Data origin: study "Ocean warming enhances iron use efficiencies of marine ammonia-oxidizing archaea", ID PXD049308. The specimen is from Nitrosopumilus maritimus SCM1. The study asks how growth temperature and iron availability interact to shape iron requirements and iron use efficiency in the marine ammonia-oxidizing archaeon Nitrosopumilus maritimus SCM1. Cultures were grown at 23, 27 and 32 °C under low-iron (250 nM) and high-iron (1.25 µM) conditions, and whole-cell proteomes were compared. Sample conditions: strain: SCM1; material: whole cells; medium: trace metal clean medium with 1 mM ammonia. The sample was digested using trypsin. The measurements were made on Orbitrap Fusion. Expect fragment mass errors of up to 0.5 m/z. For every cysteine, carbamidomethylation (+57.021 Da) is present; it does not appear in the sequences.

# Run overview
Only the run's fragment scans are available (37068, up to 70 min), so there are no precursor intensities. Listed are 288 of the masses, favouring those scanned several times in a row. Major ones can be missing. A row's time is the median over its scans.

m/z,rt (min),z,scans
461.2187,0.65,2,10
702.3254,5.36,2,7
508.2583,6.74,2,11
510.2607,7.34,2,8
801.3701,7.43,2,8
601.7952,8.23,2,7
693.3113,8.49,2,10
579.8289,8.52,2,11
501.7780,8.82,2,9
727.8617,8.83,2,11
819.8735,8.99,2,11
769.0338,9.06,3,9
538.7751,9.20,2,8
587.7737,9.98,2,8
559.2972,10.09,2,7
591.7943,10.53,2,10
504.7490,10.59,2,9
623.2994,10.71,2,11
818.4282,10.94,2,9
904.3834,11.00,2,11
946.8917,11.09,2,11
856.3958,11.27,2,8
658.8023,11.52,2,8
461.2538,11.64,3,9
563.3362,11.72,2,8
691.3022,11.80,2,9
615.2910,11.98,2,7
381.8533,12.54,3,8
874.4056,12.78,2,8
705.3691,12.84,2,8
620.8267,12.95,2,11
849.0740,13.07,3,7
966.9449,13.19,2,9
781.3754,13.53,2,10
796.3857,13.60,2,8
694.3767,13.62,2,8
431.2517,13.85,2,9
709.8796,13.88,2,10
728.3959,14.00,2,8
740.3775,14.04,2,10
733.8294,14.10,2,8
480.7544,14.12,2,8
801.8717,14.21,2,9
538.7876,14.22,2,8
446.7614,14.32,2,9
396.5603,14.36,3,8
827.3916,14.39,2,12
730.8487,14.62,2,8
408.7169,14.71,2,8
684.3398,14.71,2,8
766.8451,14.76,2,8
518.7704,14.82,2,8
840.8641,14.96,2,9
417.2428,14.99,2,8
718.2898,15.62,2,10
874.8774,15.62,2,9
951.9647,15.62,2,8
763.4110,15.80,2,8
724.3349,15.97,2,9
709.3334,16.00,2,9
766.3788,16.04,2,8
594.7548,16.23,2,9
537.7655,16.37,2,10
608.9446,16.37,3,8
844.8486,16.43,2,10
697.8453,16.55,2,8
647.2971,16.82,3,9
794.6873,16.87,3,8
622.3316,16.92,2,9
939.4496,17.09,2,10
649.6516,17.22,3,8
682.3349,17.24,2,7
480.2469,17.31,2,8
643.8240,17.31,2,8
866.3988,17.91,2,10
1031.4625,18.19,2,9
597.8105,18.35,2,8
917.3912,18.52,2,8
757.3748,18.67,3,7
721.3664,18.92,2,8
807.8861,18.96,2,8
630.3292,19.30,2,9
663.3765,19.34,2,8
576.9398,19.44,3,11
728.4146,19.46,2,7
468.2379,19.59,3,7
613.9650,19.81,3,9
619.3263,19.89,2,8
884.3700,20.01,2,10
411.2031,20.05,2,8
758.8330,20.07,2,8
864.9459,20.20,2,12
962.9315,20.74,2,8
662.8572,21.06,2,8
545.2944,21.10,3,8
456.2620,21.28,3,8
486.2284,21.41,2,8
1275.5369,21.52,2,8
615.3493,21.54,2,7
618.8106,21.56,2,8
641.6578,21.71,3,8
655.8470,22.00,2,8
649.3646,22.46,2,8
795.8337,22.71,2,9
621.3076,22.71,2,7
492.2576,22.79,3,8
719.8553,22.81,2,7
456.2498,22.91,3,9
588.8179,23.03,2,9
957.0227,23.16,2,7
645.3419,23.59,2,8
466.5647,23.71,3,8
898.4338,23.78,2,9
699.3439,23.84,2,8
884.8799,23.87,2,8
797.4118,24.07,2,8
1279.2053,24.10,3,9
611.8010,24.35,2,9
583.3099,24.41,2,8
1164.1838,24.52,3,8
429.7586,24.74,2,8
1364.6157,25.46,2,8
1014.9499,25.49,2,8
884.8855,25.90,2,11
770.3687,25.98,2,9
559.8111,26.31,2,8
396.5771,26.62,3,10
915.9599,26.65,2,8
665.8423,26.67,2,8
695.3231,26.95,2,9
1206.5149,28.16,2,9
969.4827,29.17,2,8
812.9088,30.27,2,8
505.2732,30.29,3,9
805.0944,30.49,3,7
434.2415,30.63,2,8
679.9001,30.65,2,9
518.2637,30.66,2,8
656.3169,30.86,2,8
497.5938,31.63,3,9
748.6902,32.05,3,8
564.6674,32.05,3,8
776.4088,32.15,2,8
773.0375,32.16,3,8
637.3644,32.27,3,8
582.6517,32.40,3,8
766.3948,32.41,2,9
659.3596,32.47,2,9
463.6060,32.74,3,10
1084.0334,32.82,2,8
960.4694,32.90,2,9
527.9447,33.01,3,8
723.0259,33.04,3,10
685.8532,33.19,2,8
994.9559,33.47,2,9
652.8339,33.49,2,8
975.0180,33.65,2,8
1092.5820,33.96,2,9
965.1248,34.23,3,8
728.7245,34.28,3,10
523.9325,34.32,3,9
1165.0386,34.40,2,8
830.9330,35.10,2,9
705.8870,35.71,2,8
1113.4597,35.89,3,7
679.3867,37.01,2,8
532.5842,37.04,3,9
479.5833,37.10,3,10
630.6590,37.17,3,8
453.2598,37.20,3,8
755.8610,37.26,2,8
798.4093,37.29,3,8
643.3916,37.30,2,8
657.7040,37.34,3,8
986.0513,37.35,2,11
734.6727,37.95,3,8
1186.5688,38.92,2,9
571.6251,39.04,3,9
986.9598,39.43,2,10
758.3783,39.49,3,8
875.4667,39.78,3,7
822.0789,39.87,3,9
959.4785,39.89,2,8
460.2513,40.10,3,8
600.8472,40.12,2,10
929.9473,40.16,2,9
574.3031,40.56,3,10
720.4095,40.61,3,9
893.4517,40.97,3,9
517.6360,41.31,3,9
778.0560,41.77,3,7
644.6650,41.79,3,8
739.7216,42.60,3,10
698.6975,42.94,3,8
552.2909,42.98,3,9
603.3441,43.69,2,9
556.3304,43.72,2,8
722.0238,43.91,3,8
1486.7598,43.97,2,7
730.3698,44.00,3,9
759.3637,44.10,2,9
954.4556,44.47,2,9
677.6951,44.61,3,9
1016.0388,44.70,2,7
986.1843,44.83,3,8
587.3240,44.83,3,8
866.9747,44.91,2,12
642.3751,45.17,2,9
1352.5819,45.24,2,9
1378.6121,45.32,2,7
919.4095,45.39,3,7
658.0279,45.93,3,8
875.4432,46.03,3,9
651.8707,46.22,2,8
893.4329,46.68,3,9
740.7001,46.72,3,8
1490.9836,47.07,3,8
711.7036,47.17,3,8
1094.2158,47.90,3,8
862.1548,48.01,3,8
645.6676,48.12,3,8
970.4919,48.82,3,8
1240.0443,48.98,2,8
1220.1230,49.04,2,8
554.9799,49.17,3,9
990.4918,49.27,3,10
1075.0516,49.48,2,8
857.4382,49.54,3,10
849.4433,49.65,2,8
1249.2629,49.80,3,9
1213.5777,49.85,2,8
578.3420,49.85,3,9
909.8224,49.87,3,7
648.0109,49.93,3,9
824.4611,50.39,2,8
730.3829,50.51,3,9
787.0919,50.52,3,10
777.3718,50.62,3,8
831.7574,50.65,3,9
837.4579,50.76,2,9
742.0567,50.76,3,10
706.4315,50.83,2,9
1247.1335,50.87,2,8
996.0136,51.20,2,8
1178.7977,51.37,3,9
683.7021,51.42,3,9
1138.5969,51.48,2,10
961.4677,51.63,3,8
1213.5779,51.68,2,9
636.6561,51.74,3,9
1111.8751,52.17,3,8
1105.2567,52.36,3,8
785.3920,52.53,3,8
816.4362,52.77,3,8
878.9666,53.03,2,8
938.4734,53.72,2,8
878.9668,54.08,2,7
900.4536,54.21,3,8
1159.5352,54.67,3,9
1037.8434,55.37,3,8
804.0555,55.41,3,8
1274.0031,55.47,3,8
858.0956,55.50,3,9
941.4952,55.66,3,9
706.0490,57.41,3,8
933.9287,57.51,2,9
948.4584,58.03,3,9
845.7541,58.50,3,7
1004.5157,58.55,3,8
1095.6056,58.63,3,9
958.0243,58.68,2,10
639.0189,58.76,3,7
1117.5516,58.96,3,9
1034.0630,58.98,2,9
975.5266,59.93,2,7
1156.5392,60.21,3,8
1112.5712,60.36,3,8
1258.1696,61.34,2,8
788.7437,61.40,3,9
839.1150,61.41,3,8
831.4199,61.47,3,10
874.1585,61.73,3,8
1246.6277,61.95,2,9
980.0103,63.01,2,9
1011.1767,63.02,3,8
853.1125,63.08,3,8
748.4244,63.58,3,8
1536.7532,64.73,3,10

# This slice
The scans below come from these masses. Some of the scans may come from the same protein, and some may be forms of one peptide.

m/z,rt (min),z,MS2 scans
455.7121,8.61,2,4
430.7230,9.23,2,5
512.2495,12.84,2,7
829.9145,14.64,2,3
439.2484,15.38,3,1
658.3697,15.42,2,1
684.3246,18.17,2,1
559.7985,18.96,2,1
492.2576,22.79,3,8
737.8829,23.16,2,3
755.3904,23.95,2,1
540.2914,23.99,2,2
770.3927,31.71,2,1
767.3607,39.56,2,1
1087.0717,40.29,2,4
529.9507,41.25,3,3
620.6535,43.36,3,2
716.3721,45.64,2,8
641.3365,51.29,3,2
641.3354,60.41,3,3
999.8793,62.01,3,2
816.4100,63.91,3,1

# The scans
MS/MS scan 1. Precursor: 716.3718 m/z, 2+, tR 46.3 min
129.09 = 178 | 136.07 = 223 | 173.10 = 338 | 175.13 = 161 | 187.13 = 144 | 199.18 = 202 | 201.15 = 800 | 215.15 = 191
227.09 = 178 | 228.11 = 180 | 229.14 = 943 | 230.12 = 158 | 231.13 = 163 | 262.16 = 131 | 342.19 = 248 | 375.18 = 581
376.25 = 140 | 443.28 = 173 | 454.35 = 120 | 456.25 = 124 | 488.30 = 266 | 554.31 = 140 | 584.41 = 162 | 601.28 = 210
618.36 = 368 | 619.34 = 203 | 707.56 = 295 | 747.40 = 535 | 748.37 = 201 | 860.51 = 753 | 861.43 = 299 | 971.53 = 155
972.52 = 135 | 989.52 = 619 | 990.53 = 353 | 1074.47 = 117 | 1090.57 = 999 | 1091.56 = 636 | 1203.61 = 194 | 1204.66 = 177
Matched peaks: 175.13 [y1], 201.15 [a2], 229.14 [b2], 342.19 [b3], 375.18 [y3], 376.25 [y3 isotope], 443.28 [b4], 554.31 [b5-H2O], 601.28 [y5-NH3], 618.36 [y5], 707.56 [p-H2O++], 747.40 [y6], 748.37 [y6 isotope], 860.51 [y7], 861.43 [y7 isotope], 971.53 [y8-H2O], 989.52 [y8], 990.53 [y8 isotope], 1090.57 [y9], 1091.56 [y9 isotope], 1203.61 [y10], 1204.66 [y10 isotope]
Peptide call: DLLTELENESIR (99%)
Protein: ferredoxin--NADP(+) reductase (Nmar_0253, A9A321)

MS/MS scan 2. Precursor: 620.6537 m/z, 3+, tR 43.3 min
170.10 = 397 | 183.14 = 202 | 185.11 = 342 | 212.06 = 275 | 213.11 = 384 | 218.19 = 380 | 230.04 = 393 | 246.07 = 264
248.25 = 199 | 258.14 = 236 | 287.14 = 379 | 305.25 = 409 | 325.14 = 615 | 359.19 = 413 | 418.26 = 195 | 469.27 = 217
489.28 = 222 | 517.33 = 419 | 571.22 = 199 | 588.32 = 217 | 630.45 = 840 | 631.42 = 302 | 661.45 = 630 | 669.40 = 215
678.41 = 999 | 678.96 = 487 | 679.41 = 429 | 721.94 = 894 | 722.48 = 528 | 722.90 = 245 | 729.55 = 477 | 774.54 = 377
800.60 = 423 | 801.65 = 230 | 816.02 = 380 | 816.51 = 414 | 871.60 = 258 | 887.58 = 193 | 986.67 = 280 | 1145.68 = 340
Matched peaks: 212.06 [b2-H2O], 213.11 [b2-NH3], 230.04 [b2], 248.25 [y2], 287.14 [b3], 418.26 [b4], 489.28 [y4], 661.45 [y6], 669.40 [y12-H2O++], 678.41 [y12++], 721.94 [y13++], 774.54 [y7], 816.02 [y15++], 887.58 [y8], 1145.68 [y10]
Peptide call: DNGMSPLEELIGDKITK (99%)
Protein: ferredoxin--NADP(+) reductase (Nmar_0253, A9A321)

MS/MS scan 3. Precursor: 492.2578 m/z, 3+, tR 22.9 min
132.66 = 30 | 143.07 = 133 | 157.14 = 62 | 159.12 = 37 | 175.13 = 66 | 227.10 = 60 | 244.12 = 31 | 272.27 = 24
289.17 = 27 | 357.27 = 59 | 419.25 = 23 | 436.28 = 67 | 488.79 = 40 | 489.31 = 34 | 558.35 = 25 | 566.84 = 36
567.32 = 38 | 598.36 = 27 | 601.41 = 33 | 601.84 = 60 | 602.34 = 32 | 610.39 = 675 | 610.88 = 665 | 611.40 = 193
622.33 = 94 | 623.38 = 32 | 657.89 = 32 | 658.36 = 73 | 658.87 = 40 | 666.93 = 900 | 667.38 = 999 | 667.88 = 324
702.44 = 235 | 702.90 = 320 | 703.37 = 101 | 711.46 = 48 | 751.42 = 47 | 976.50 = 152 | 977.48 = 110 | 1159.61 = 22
Matched peaks: 143.07 [b2], 157.14 [y1-H2O], 159.12 [imm(W)], 175.13 [y1], 289.17 [y2], 419.25 [y3-NH3], 436.28 [y3], 488.79 [y7++], 566.84 [y8++], 601.41 [y9-H2O++], 610.39 [y9++], 622.33 [y4], 623.38 [y4 isotope], 657.89 [y10-H2O++], 666.93 [y10++], 702.44 [y11++], 751.42 [y5], 976.50 [y7], 977.48 [y7 isotope]
Peptide call: AAISRPQEWFNR (99%)
Protein: ferredoxin--NADP(+) reductase (Nmar_0253, A9A321)

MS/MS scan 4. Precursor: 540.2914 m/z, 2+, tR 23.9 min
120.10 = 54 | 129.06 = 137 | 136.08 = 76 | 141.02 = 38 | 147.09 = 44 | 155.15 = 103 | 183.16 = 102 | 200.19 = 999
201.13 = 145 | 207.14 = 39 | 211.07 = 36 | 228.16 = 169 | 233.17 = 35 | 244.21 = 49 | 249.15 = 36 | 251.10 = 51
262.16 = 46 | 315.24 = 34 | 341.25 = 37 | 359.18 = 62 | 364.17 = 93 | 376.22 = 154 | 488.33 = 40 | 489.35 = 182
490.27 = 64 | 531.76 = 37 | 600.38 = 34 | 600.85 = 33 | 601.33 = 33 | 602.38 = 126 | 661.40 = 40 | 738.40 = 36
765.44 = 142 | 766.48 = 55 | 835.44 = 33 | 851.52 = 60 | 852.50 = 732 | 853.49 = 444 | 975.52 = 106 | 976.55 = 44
Matched peaks: 129.06 [y1-H2O], 136.08 [imm(Y)], 147.09 [y1], 200.19 [a2], 211.07 [b2-NH3], 228.16 [b2], 244.21 [y2-H2O], 262.16 [y2], 315.24 [b3], 359.18 [y3-NH3], 376.22 [y3], 489.35 [y4], 490.27 [y4 isotope], 602.38 [y5], 765.44 [y6], 766.48 [y6 isotope], 835.44 [y7-NH3], 852.50 [y7], 853.49 [y7 isotope]
Peptide call: NISYLLNDK (99%)
Protein: NAD-dependent epimerase/dehydratase (Nmar_0168, A9A1U3)

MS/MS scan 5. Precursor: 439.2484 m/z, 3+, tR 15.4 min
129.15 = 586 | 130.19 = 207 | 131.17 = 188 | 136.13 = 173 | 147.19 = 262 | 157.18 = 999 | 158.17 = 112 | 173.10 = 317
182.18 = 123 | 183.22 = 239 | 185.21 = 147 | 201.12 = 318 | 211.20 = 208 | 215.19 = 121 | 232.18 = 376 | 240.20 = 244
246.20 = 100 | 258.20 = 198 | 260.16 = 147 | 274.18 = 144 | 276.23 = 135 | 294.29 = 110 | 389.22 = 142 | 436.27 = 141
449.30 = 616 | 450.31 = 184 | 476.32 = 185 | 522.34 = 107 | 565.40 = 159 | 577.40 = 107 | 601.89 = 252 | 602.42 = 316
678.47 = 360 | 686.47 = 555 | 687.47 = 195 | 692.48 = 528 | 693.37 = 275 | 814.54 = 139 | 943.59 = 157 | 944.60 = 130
Matched peaks: 129.15 [y1-H2O], 147.19 [y1], 246.20 [a2], 258.20 [y2-H2O], 274.18 [b2], 276.23 [y2], 389.22 [y3], 476.32 [y4], 601.89 [y10++], 686.47 [y6], 687.47 [y6 isotope], 814.54 [y7], 943.59 [y8]
Peptide call: ICVEKPISIEK (99%)
Protein: Response regulator receiver protein (Nmar_1045, A9A3K9)

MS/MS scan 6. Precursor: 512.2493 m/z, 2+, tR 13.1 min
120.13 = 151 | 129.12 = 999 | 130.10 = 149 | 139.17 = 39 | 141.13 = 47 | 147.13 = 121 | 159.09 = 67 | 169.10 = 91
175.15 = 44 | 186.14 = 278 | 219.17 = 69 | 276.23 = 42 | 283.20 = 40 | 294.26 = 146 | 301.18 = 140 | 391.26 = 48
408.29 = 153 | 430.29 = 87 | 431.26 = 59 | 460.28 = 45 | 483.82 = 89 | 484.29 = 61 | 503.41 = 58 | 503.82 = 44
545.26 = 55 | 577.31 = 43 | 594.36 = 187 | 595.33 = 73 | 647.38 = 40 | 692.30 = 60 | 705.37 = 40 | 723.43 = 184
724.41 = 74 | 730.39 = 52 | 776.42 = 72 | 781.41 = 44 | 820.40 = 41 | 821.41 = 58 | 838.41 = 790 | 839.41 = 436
Matched peaks: 120.13 [imm(F)], 129.12 [y1-H2O], 147.13 [y1], 159.09 [imm(W)], 169.10 [b2-NH3], 186.14 [b2], 276.23 [y2-H2O], 283.20 [b3-H2O], 294.26 [y2], 301.18 [b3], 391.26 [y3-NH3], 408.29 [y3], 430.29 [b4], 483.82 [y7++], 503.41 [p-H2O++], 577.31 [y4-NH3], 594.36 [y4], 595.33 [y4 isotope], 705.37 [y5-H2O], 723.43 [y5], 724.41 [y5 isotope], 730.39 [b6], 820.40 [y6-H2O], 821.41 [y6-NH3], 838.41 [y6], 839.41 [y6 isotope]
Peptide call: GKDEWNFK (99%)
Protein: ferredoxin--NADP(+) reductase (Nmar_0253, A9A321)

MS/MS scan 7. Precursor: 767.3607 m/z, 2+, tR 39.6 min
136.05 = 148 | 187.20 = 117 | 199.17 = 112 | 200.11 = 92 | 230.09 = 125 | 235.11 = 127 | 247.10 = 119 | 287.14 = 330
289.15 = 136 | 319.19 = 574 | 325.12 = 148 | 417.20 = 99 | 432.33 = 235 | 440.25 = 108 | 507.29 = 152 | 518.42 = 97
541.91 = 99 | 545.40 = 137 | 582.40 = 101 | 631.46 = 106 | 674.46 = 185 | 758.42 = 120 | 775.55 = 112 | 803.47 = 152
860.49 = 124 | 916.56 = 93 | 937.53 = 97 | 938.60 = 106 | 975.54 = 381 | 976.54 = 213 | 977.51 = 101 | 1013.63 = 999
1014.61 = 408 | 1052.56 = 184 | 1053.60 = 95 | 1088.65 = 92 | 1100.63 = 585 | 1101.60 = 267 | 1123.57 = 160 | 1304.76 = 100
Matched peaks: 230.09 [b2], 287.14 [b3], 319.19 [y3], 417.20 [b4-NH3], 432.33 [y4], 507.29 [y9++], 541.91 [y10-H2O++], 545.40 [y5], 674.46 [y6], 758.42 [p-H2O++], 803.47 [y7], 860.49 [b8], 916.56 [y8], 1013.63 [y9], 1014.61 [y9 isotope], 1100.63 [y10], 1101.60 [y10 isotope], 1304.76 [y12]
Peptide call: DNGM(+15.99)SPLEELIGDK (99%)
Protein: ferredoxin--NADP(+) reductase (Nmar_0253, A9A321)

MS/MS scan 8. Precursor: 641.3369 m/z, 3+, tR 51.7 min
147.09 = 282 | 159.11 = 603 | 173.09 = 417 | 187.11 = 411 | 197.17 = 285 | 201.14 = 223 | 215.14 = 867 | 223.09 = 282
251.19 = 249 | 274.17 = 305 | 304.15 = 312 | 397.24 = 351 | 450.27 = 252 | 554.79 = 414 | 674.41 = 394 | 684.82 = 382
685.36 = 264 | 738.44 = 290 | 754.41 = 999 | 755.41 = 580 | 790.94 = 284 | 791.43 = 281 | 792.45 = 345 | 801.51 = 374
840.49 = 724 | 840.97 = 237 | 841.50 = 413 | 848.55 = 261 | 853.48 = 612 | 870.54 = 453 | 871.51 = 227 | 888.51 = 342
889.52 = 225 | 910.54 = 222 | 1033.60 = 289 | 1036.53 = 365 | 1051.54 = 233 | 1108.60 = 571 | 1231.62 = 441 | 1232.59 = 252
Matched peaks: 147.09 [y1], 215.14 [a2], 397.24 [y3], 684.82 [y12++], 754.41 [y6], 755.41 [y6 isotope], 790.94 [y14++], 801.51 [b8-H2O], 840.49 [y15++], 853.48 [y7], 888.51 [b16++], 1051.54 [b10-H2O], 1231.62 [y11], 1232.59 [y11 isotope]
Peptide call: EIVVLHGASYVDELSYK (99%)
Protein: ferredoxin--NADP(+) reductase (Nmar_0253, A9A321)

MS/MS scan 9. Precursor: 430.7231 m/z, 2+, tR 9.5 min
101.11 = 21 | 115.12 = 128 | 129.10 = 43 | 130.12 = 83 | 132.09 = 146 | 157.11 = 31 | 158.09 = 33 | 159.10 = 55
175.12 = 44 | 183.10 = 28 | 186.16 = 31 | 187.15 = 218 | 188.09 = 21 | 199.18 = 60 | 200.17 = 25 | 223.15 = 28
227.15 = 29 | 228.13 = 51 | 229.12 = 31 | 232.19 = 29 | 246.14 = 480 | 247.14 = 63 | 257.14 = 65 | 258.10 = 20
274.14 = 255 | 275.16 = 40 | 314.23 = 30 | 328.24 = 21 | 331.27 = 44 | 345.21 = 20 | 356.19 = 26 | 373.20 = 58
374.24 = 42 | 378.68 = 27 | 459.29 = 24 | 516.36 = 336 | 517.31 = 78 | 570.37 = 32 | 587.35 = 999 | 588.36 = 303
Matched peaks: 157.11 [y1-H2O], 158.09 [y1-NH3], 159.10 [imm(W)], 175.12 [y1], 232.19 [y2], 246.14 [a2], 274.14 [b2], 314.23 [y3-NH3], 331.27 [y3], 345.21 [b3], 459.29 [y4], 516.36 [y5], 517.31 [y5 isotope], 570.37 [y6-NH3], 587.35 [y6], 588.36 [y6 isotope]
Peptide call: SWAGQVGR (99%)
Protein: ferredoxin--NADP(+) reductase (Nmar_0253, A9A321)

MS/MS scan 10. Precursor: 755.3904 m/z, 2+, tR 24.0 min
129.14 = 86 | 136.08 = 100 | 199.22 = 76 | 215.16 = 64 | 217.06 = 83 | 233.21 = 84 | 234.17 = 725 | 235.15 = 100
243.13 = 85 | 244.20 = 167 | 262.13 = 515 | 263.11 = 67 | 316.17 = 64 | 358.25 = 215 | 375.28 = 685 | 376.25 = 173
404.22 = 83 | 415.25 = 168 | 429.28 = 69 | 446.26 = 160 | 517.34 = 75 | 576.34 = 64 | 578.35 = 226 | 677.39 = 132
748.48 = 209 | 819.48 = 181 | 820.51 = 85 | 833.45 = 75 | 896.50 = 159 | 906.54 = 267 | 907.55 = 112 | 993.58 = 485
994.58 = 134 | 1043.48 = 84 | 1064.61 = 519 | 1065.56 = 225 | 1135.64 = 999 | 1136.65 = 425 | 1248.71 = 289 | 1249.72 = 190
Matched peaks: 129.14 [y1-H2O], 136.08 [imm(Y)], 234.17 [a2], 244.20 [y2], 262.13 [b2], 358.25 [y3 or b3-NH3], 375.28 [b3], 376.25 [b3 isotope], 415.25 [y4], 429.28 [b4-NH3], 446.26 [b4], 517.34 [b5], 576.34 [a6], 578.35 [y5], 677.39 [y6], 748.48 [y7], 819.48 [y8], 820.51 [y8 isotope], 833.45 [b9], 906.54 [y9], 907.55 [y9 isotope], 993.58 [y10], 994.58 [y10 isotope], 1064.61 [y11], 1065.56 [y11 isotope], 1135.64 [y12], 1136.65 [y12 isotope], 1248.71 [y13], 1249.72 [y13 isotope]
Peptide call: NFIAASSAAVYGNPK (99%)
Protein: NAD-dependent epimerase/dehydratase (Nmar_0168, A9A1U3)

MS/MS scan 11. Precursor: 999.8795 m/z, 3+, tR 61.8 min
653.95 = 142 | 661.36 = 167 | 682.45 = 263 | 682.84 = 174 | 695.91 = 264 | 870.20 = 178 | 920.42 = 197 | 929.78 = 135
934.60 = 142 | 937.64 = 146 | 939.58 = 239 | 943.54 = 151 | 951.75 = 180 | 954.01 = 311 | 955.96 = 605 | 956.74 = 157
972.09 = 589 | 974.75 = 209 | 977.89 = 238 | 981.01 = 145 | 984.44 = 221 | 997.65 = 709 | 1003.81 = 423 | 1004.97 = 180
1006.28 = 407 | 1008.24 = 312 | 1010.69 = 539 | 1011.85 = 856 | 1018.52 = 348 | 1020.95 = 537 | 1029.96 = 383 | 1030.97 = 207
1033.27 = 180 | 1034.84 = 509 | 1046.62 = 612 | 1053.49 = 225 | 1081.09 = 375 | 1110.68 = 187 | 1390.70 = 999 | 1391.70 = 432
Matched peaks: 682.45 [b14-H2O++], 695.91 [y12++], 1110.68 [b11], 1390.70 [y12], 1391.70 [y12 isotope]
Peptide call: VGVISSQNIIVLTGLLPSEQEVQDMISK (60%); else other (40%)
Protein: Response regulator receiver protein (Nmar_1045, A9A3K9), if the peptide is right

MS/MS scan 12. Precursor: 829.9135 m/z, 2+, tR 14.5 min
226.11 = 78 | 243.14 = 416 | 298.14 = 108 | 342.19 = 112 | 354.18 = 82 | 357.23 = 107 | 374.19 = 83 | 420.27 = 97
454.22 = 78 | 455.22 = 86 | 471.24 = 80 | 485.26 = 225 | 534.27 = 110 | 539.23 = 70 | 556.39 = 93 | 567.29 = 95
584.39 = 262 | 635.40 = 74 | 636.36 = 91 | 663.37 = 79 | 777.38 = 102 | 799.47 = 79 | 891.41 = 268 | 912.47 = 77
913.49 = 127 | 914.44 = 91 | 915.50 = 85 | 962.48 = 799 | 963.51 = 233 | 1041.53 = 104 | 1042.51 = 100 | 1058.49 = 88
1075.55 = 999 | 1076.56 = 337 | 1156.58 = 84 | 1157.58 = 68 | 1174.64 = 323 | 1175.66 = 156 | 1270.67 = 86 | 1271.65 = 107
Matched peaks: 226.11 [b2-NH3], 243.14 [b2], 357.23 [b3], 420.27 [y3], 485.26 [b4], 534.27 [y4], 556.39 [a5], 567.29 [b5-NH3], 584.39 [b5], 663.37 [y5], 777.38 [y6], 891.41 [y7], 962.48 [y8], 963.51 [y8 isotope], 1058.49 [y9-NH3], 1075.55 [y9], 1076.56 [y9 isotope], 1156.58 [y10-H2O], 1174.64 [y10], 1175.66 [y10 isotope]
Peptide call: IENQVIANNENCLK (99%)
Protein: Hydroxypyruvate reductase (Nmar_1111, A9A4M9)

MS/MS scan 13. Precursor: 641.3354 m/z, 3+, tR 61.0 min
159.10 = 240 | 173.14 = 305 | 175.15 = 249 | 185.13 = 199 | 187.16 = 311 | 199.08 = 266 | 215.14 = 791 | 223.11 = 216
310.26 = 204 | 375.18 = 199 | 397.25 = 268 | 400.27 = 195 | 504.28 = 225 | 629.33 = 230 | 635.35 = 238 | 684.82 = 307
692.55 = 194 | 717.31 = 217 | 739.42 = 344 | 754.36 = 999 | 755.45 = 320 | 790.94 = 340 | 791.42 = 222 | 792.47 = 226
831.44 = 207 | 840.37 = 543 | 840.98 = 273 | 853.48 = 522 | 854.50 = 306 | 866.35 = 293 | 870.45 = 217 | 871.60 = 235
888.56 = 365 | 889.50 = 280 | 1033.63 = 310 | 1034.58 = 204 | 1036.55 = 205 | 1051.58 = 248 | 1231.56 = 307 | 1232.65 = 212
Same precursor as scan 8, but 9 min later. Shared peaks include scan 8's b16++, y3, y6, y7, y11, y12++, y14++ and y15++.
Matched peaks: 199.08 [y3++], 215.14 [a2], 310.26 [y2], 375.18 [b7++], 397.25 [y3], 635.35 [p-H2O+++], 684.82 [y12++], 754.36 [y6], 755.45 [y6 isotope], 790.94 [y14++], 831.44 [y15-H2O++], 840.37 [y15++], 853.48 [y7], 854.50 [y7 isotope], 888.56 [b16++], 1051.58 [b10-H2O], 1231.56 [y11], 1232.65 [y11 isotope]
Peptide call: EIVVLHGASYVDELSYK (99%)
Protein: ferredoxin--NADP(+) reductase (Nmar_0253, A9A321)

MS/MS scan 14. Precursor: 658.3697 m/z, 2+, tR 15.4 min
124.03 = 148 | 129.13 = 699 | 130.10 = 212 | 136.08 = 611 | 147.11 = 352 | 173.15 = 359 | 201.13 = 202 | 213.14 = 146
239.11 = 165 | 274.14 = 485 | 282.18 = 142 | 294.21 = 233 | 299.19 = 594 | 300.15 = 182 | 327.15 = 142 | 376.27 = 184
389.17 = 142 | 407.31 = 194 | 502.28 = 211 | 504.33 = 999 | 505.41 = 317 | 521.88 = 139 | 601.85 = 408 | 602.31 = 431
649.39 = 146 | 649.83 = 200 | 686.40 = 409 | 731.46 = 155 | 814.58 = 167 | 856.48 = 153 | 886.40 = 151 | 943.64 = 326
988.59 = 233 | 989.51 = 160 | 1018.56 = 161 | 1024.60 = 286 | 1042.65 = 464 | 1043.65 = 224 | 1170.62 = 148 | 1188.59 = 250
Same neutral mass as scan 5, at another charge and at about the same time. Recurring here: that scan's b2, y1, y3, y6, y7, y8 and y10++.
Matched peaks: 129.13 [y1-H2O], 147.11 [y1], 274.14 [b2], 389.17 [y3], 502.28 [b4], 521.88 [y9++], 601.85 [y10++], 649.39 [p-H2O++], 686.40 [y6], 814.58 [y7], 943.64 [y8], 1024.60 [y9-H2O], 1042.65 [y9], 1043.65 [y9 isotope]
Peptide call: ICVEKPISIEK (99%)
Protein: Response regulator receiver protein (Nmar_1045, A9A3K9)

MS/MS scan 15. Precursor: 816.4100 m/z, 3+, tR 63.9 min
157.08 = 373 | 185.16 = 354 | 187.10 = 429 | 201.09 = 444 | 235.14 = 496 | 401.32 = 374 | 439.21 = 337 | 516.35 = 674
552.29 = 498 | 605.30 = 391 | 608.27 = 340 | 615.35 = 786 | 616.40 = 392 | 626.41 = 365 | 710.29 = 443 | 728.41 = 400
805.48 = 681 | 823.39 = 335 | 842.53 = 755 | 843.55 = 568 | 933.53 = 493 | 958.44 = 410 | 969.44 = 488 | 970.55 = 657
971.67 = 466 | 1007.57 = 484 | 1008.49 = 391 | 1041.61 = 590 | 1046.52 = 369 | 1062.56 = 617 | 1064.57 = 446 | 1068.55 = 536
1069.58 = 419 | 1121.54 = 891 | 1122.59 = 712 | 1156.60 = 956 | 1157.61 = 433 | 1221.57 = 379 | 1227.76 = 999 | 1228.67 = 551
Matched peaks: 235.14 [a2], 605.30 [y6], 626.41 [b5], 805.48 [y8], 933.53 [y9], 969.44 [b8], 1062.56 [y10], 1068.55 [b9], 1069.58 [b9 isotope]
Peptide call: DFIHIDDLVM(+15.99)GIEQSISNISGK (90%)
Protein: NAD-dependent epimerase/dehydratase (Nmar_0168, A9A1U3)

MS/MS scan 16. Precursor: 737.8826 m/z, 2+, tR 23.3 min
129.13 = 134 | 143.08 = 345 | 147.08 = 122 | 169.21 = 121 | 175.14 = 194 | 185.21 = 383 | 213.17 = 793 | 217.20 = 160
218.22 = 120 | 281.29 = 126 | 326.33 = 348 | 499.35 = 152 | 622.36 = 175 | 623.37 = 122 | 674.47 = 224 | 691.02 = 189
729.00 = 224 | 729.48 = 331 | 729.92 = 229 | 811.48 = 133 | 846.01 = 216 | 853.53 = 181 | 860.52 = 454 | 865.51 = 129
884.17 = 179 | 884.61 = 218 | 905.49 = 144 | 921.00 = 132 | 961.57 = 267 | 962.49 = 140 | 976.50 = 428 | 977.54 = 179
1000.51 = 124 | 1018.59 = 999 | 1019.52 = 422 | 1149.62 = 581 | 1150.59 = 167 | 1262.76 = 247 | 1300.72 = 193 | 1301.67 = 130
Same neutral mass as scan 3, at another charge and at about the same time. Shared peaks include that scan's b2, y1, y4 and y7.
Matched peaks: 143.08 [b2], 175.14 [y1], 499.35 [b5], 622.36 [y4], 729.00 [p-H2O++], 853.53 [b8], 976.50 [y7], 977.54 [y7 isotope], 1300.72 [b11], 1301.67 [b11 isotope]
Peptide call: AAISRPQEWFNR (90%)
Protein: ferredoxin--NADP(+) reductase (Nmar_0253, A9A321)

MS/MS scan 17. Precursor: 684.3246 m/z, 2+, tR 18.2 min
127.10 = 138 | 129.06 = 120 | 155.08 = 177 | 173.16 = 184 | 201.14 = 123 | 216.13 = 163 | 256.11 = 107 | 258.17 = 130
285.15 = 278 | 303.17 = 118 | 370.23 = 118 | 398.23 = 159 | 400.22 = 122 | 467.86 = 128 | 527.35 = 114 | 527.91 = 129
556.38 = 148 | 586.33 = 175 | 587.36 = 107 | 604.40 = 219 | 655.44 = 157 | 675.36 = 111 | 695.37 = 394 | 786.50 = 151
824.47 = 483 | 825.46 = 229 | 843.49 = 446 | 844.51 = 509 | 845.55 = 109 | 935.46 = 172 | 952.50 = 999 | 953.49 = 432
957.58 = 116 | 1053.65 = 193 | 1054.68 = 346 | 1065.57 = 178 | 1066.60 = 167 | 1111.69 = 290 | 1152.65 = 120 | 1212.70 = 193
Matched peaks: 127.10 [b2-H2O], 216.13 [b3], 285.15 [b4-H2O], 303.17 [b4], 398.23 [b5-H2O], 527.35 [b6-NH3], 655.44 [b7-H2O], 675.36 [p-H2O++], 695.37 [y5], 824.47 [y6], 825.46 [y6 isotope], 935.46 [y7-NH3], 952.50 [y7], 953.49 [y7 isotope], 1065.57 [y8], 1152.65 [y9]
Peptide call: SGASIQEFNCVR (90%)
Protein: Hydroxypyruvate reductase (Nmar_1111, A9A4M9)

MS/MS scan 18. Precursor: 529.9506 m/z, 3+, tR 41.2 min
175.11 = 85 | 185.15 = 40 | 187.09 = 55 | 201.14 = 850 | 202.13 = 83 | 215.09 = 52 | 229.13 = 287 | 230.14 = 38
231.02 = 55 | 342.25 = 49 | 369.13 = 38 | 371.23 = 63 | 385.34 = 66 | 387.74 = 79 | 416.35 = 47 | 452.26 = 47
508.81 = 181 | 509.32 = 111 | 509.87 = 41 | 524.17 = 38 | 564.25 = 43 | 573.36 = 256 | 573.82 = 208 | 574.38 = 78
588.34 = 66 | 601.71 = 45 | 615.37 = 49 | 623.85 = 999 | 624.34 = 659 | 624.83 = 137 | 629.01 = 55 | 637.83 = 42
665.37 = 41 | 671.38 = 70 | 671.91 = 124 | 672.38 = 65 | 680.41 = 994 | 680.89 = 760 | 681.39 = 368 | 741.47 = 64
Against scan 1, the neutral mass is about 156.10 Da heavier. Recurring here: scan 1's b2, b3 and y1.
Matched peaks: 175.11 [y1], 201.14 [a2], 229.13 [b2], 342.25 [b3], 387.74 [y6++], 452.26 [y7++], 508.81 [y8++], 623.85 [y10++], 680.41 [y11++]
Peptide call: DLLTELENESIRR (99%)
Protein: ferredoxin--NADP(+) reductase (Nmar_0253, A9A321)

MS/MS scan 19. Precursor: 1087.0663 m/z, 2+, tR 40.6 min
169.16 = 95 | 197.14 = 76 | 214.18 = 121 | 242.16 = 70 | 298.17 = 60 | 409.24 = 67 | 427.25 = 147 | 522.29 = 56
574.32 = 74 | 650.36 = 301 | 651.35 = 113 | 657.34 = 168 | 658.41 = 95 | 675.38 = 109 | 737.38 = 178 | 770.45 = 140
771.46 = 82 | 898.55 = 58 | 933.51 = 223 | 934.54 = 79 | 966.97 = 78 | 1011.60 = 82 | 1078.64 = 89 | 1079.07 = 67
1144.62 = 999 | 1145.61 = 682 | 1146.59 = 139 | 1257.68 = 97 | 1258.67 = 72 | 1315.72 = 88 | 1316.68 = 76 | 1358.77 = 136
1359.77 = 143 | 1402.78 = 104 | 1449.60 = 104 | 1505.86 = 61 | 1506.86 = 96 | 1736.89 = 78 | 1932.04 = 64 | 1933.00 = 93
Matched peaks: 214.18 [a2], 242.16 [b2], 522.29 [b5-NH3], 650.36 [y6], 737.38 [y7], 898.55 [b8-H2O], 933.51 [y9], 934.54 [y9 isotope], 966.97 [y18++], 1011.60 [b9-H2O], 1144.62 [y11], 1145.61 [y11 isotope], 1257.68 [y12], 1258.67 [y12 isotope], 1358.77 [y13], 1359.77 [y13 isotope], 1506.86 [b14-NH3], 1932.04 [y18], 1933.00 [y18 isotope]
Peptide call: QIPVTEFTIPNPVSPYGADK (90%)
Protein: NAD-dependent epimerase/dehydratase (Nmar_0168, A9A1U3)

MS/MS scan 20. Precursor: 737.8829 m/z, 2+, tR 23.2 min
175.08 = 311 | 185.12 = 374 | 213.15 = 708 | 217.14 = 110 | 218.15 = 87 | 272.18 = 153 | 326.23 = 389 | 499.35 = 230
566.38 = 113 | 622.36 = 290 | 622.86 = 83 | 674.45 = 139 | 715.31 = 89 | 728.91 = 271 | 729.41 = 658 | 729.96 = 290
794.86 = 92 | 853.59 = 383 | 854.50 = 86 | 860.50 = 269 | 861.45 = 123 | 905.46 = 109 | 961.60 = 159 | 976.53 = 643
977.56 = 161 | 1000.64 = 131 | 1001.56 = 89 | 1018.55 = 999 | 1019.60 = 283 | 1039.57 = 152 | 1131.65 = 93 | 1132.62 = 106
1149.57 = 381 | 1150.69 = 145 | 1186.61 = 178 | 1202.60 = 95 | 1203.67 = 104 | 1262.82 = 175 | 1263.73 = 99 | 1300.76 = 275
Same neutral mass as scan 3, at another charge and at about the same time. Recurring here: that scan's y1, y4 and y7.
Matched peaks: 175.08 [y1], 272.18 [y2-NH3], 499.35 [b5], 622.36 [y4], 728.91 [p-H2O++], 853.59 [b8], 854.50 [b8 isotope], 976.53 [y7], 977.56 [y7 isotope], 1039.57 [b9], 1132.62 [y8], 1186.61 [b10], 1202.60 [y9-NH3], 1300.76 [b11]
Peptide call: AAISRPQEWFNR (99%)
Protein: ferredoxin--NADP(+) reductase (Nmar_0253, A9A321)

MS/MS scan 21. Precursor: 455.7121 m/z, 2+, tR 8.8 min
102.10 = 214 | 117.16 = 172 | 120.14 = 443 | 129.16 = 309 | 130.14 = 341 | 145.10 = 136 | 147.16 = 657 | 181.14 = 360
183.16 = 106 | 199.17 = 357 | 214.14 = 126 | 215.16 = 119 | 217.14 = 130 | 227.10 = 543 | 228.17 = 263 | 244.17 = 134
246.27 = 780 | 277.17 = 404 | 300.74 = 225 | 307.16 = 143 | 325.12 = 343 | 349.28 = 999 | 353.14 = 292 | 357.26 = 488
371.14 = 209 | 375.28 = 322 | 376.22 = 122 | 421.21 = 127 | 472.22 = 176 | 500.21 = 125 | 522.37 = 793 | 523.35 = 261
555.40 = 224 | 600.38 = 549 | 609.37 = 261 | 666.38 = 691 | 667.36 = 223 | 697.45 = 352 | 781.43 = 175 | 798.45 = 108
Matched peaks: 102.10 [a1], 120.14 [imm(F)], 129.16 [y1-H2O], 147.16 [y1], 217.14 [a2], 227.10 [b2-H2O], 246.27 [y2], 371.14 [b4-H2O], 375.28 [y3], 522.37 [y4], 523.35 [y4 isotope], 609.37 [y5], 666.38 [y6], 667.36 [y6 isotope], 781.43 [y7]
Peptide call: EDGSFEVK (99%)
Protein: ferredoxin--NADP(+) reductase (Nmar_0253, A9A321)

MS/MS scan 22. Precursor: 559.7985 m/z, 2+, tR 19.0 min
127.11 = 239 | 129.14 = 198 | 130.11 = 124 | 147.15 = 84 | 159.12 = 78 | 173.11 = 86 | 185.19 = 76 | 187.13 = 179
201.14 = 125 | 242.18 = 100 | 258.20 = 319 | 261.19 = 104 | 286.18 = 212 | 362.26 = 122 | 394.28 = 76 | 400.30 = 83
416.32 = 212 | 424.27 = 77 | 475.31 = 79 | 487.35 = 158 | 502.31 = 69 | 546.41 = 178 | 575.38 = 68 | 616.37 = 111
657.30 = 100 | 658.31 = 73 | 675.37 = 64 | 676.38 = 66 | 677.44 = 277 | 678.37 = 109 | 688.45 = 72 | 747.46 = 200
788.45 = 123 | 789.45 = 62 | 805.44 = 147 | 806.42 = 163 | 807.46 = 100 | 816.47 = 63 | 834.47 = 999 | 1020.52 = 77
Matched peaks: 129.14 [y1-H2O], 147.15 [y1], 173.11 [a2], 201.14 [b2], 261.19 [y2], 286.18 [a3], 362.26 [y3], 394.28 [y7-H2O++], 424.27 [b4-H2O], 475.31 [y4], 546.41 [y5], 616.37 [a6], 677.44 [y6], 678.37 [y6 isotope], 788.45 [y7-NH3], 789.45 [y7-NH3 isotope], 805.44 [y7]
Peptide call: EALQMALTNK (99%)
Protein: Response regulator receiver protein (Nmar_1045, A9A3K9)

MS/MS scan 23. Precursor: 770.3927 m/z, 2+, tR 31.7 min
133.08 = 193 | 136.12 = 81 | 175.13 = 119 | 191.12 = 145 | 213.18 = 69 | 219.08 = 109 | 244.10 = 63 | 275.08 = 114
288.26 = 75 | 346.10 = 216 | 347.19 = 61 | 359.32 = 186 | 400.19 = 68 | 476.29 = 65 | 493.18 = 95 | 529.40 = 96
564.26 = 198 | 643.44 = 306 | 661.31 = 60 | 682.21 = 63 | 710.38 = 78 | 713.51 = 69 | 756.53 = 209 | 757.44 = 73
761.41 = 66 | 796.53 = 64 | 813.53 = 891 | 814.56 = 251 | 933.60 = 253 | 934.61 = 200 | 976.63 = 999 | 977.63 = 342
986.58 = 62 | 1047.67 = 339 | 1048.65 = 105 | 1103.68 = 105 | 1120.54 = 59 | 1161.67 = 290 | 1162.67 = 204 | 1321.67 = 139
Matched peaks: 136.12 [imm(Y)], 175.13 [y1], 191.12 [a2], 219.08 [b2], 288.26 [y2], 359.32 [y3], 476.29 [b4-NH3], 493.18 [b4], 529.40 [y5], 564.26 [b5], 643.44 [y6], 661.31 [y12++], 710.38 [b6-NH3], 756.53 [y7], 757.44 [y7 isotope], 761.41 [p-H2O++], 796.53 [y8-NH3], 813.53 [y8], 814.56 [y8 isotope], 976.63 [y9], 977.63 [y9 isotope], 1047.67 [y10], 1048.65 [y10 isotope], 1161.67 [y11], 1162.67 [y11 isotope], 1321.67 [y12]
Peptide call: AFCNAYGINGIALR (99%)
Protein: NAD-dependent epimerase/dehydratase (Nmar_0168, A9A1U3)

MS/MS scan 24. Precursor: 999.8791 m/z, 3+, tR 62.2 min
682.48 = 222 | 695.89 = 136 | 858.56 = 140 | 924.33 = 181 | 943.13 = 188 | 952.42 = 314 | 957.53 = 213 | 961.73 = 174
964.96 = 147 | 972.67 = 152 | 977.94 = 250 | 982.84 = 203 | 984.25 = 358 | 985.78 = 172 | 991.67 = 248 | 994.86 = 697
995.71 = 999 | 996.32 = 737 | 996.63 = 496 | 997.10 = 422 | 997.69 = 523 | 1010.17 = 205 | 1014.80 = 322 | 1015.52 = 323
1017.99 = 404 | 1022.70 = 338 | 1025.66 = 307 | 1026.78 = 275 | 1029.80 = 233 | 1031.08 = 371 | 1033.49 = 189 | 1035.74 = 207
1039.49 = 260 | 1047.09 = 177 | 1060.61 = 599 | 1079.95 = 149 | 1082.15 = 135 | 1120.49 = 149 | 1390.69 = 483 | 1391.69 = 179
Matched peaks: 682.48 [b14-H2O++], 695.89 [y12++], 1390.69 [y12], 1391.69 [y12 isotope]
Peptide call: VGVISSQNIIVLTGLLPSEQEVQDMISK (60%); else other (40%)
Protein: Response regulator receiver protein (Nmar_1045, A9A3K9), if the peptide is right

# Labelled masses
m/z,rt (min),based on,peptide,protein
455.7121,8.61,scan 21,EDGSFEVK,ferredoxin--NADP(+) reductase (A9A321)
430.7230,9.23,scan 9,SWAGQVGR,ferredoxin--NADP(+) reductase (A9A321)
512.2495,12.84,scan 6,GKDEWNFK,ferredoxin--NADP(+) reductase (A9A321)
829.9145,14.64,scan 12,IENQVIANNENCLK,Hydroxypyruvate reductase (A9A4M9)
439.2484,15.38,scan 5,ICVEKPISIEK,Response regulator receiver protein (A9A3K9)
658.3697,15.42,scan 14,ICVEKPISIEK,Response regulator receiver protein (A9A3K9)
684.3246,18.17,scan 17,SGASIQEFNCVR,Hydroxypyruvate reductase (A9A4M9)
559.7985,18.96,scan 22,EALQMALTNK,Response regulator receiver protein (A9A3K9)
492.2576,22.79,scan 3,AAISRPQEWFNR,ferredoxin--NADP(+) reductase (A9A321)
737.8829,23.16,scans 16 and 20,AAISRPQEWFNR,ferredoxin--NADP(+) reductase (A9A321)
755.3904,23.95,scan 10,NFIAASSAAVYGNPK,NAD-dependent epimerase/dehydratase (A9A1U3)
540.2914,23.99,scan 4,NISYLLNDK,NAD-dependent epimerase/dehydratase (A9A1U3)
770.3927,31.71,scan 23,AFCNAYGINGIALR,NAD-dependent epimerase/dehydratase (A9A1U3)
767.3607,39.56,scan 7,DNGM(+15.99)SPLEELIGDK,ferredoxin--NADP(+) reductase (A9A321)
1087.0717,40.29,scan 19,QIPVTEFTIPNPVSPYGADK,NAD-dependent epimerase/dehydratase (A9A1U3)
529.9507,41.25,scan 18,DLLTELENESIRR,ferredoxin--NADP(+) reductase (A9A321)
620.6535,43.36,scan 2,DNGMSPLEELIGDKITK,ferredoxin--NADP(+) reductase (A9A321)
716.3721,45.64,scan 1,DLLTELENESIR,ferredoxin--NADP(+) reductase (A9A321)
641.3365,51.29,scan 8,EIVVLHGASYVDELSYK,ferredoxin--NADP(+) reductase (A9A321)
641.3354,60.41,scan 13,EIVVLHGASYVDELSYK,ferredoxin--NADP(+) reductase (A9A321)
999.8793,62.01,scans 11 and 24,VGVISSQNIIVLTGLLPSEQEVQDMISK (uncertain),"Response regulator receiver protein (A9A3K9), if the peptide is right"
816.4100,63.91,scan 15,DFIHIDDLVM(+15.99)GIEQSISNISGK,NAD-dependent epimerase/dehydratase (A9A1U3)

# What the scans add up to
- Scans 1, 2, 3, 6, 7, 8, 9, 13, 16, 18, 20 and 21: 9 peptides of ferredoxin--NADP(+) reductase (Nmar_0253, A9A321). These scans cover residues 151-188, 191-210, 219-235 and 269-276 of its 281 residues.
- Scans 4, 10, 15, 19 and 23: 5 peptides of NAD-dependent epimerase/dehydratase (Nmar_0168, A9A1U3). These scans cover residues 39-47, 112-146, 155-168 and 209-230 of its 308 residues.
- Scans 5, 14 and 22: 2 peptides of Response regulator receiver protein (Nmar_1045, A9A3K9). These scans cover residues 35-44 and 100-110 of its 125 residues. Scans 11 and 24 may belong here too.
- Scans 12 and 17: 2 peptides of Hydroxypyruvate reductase (Nmar_1111, A9A4M9). These scans cover residues 168-179 and 267-280 of its 425 residues.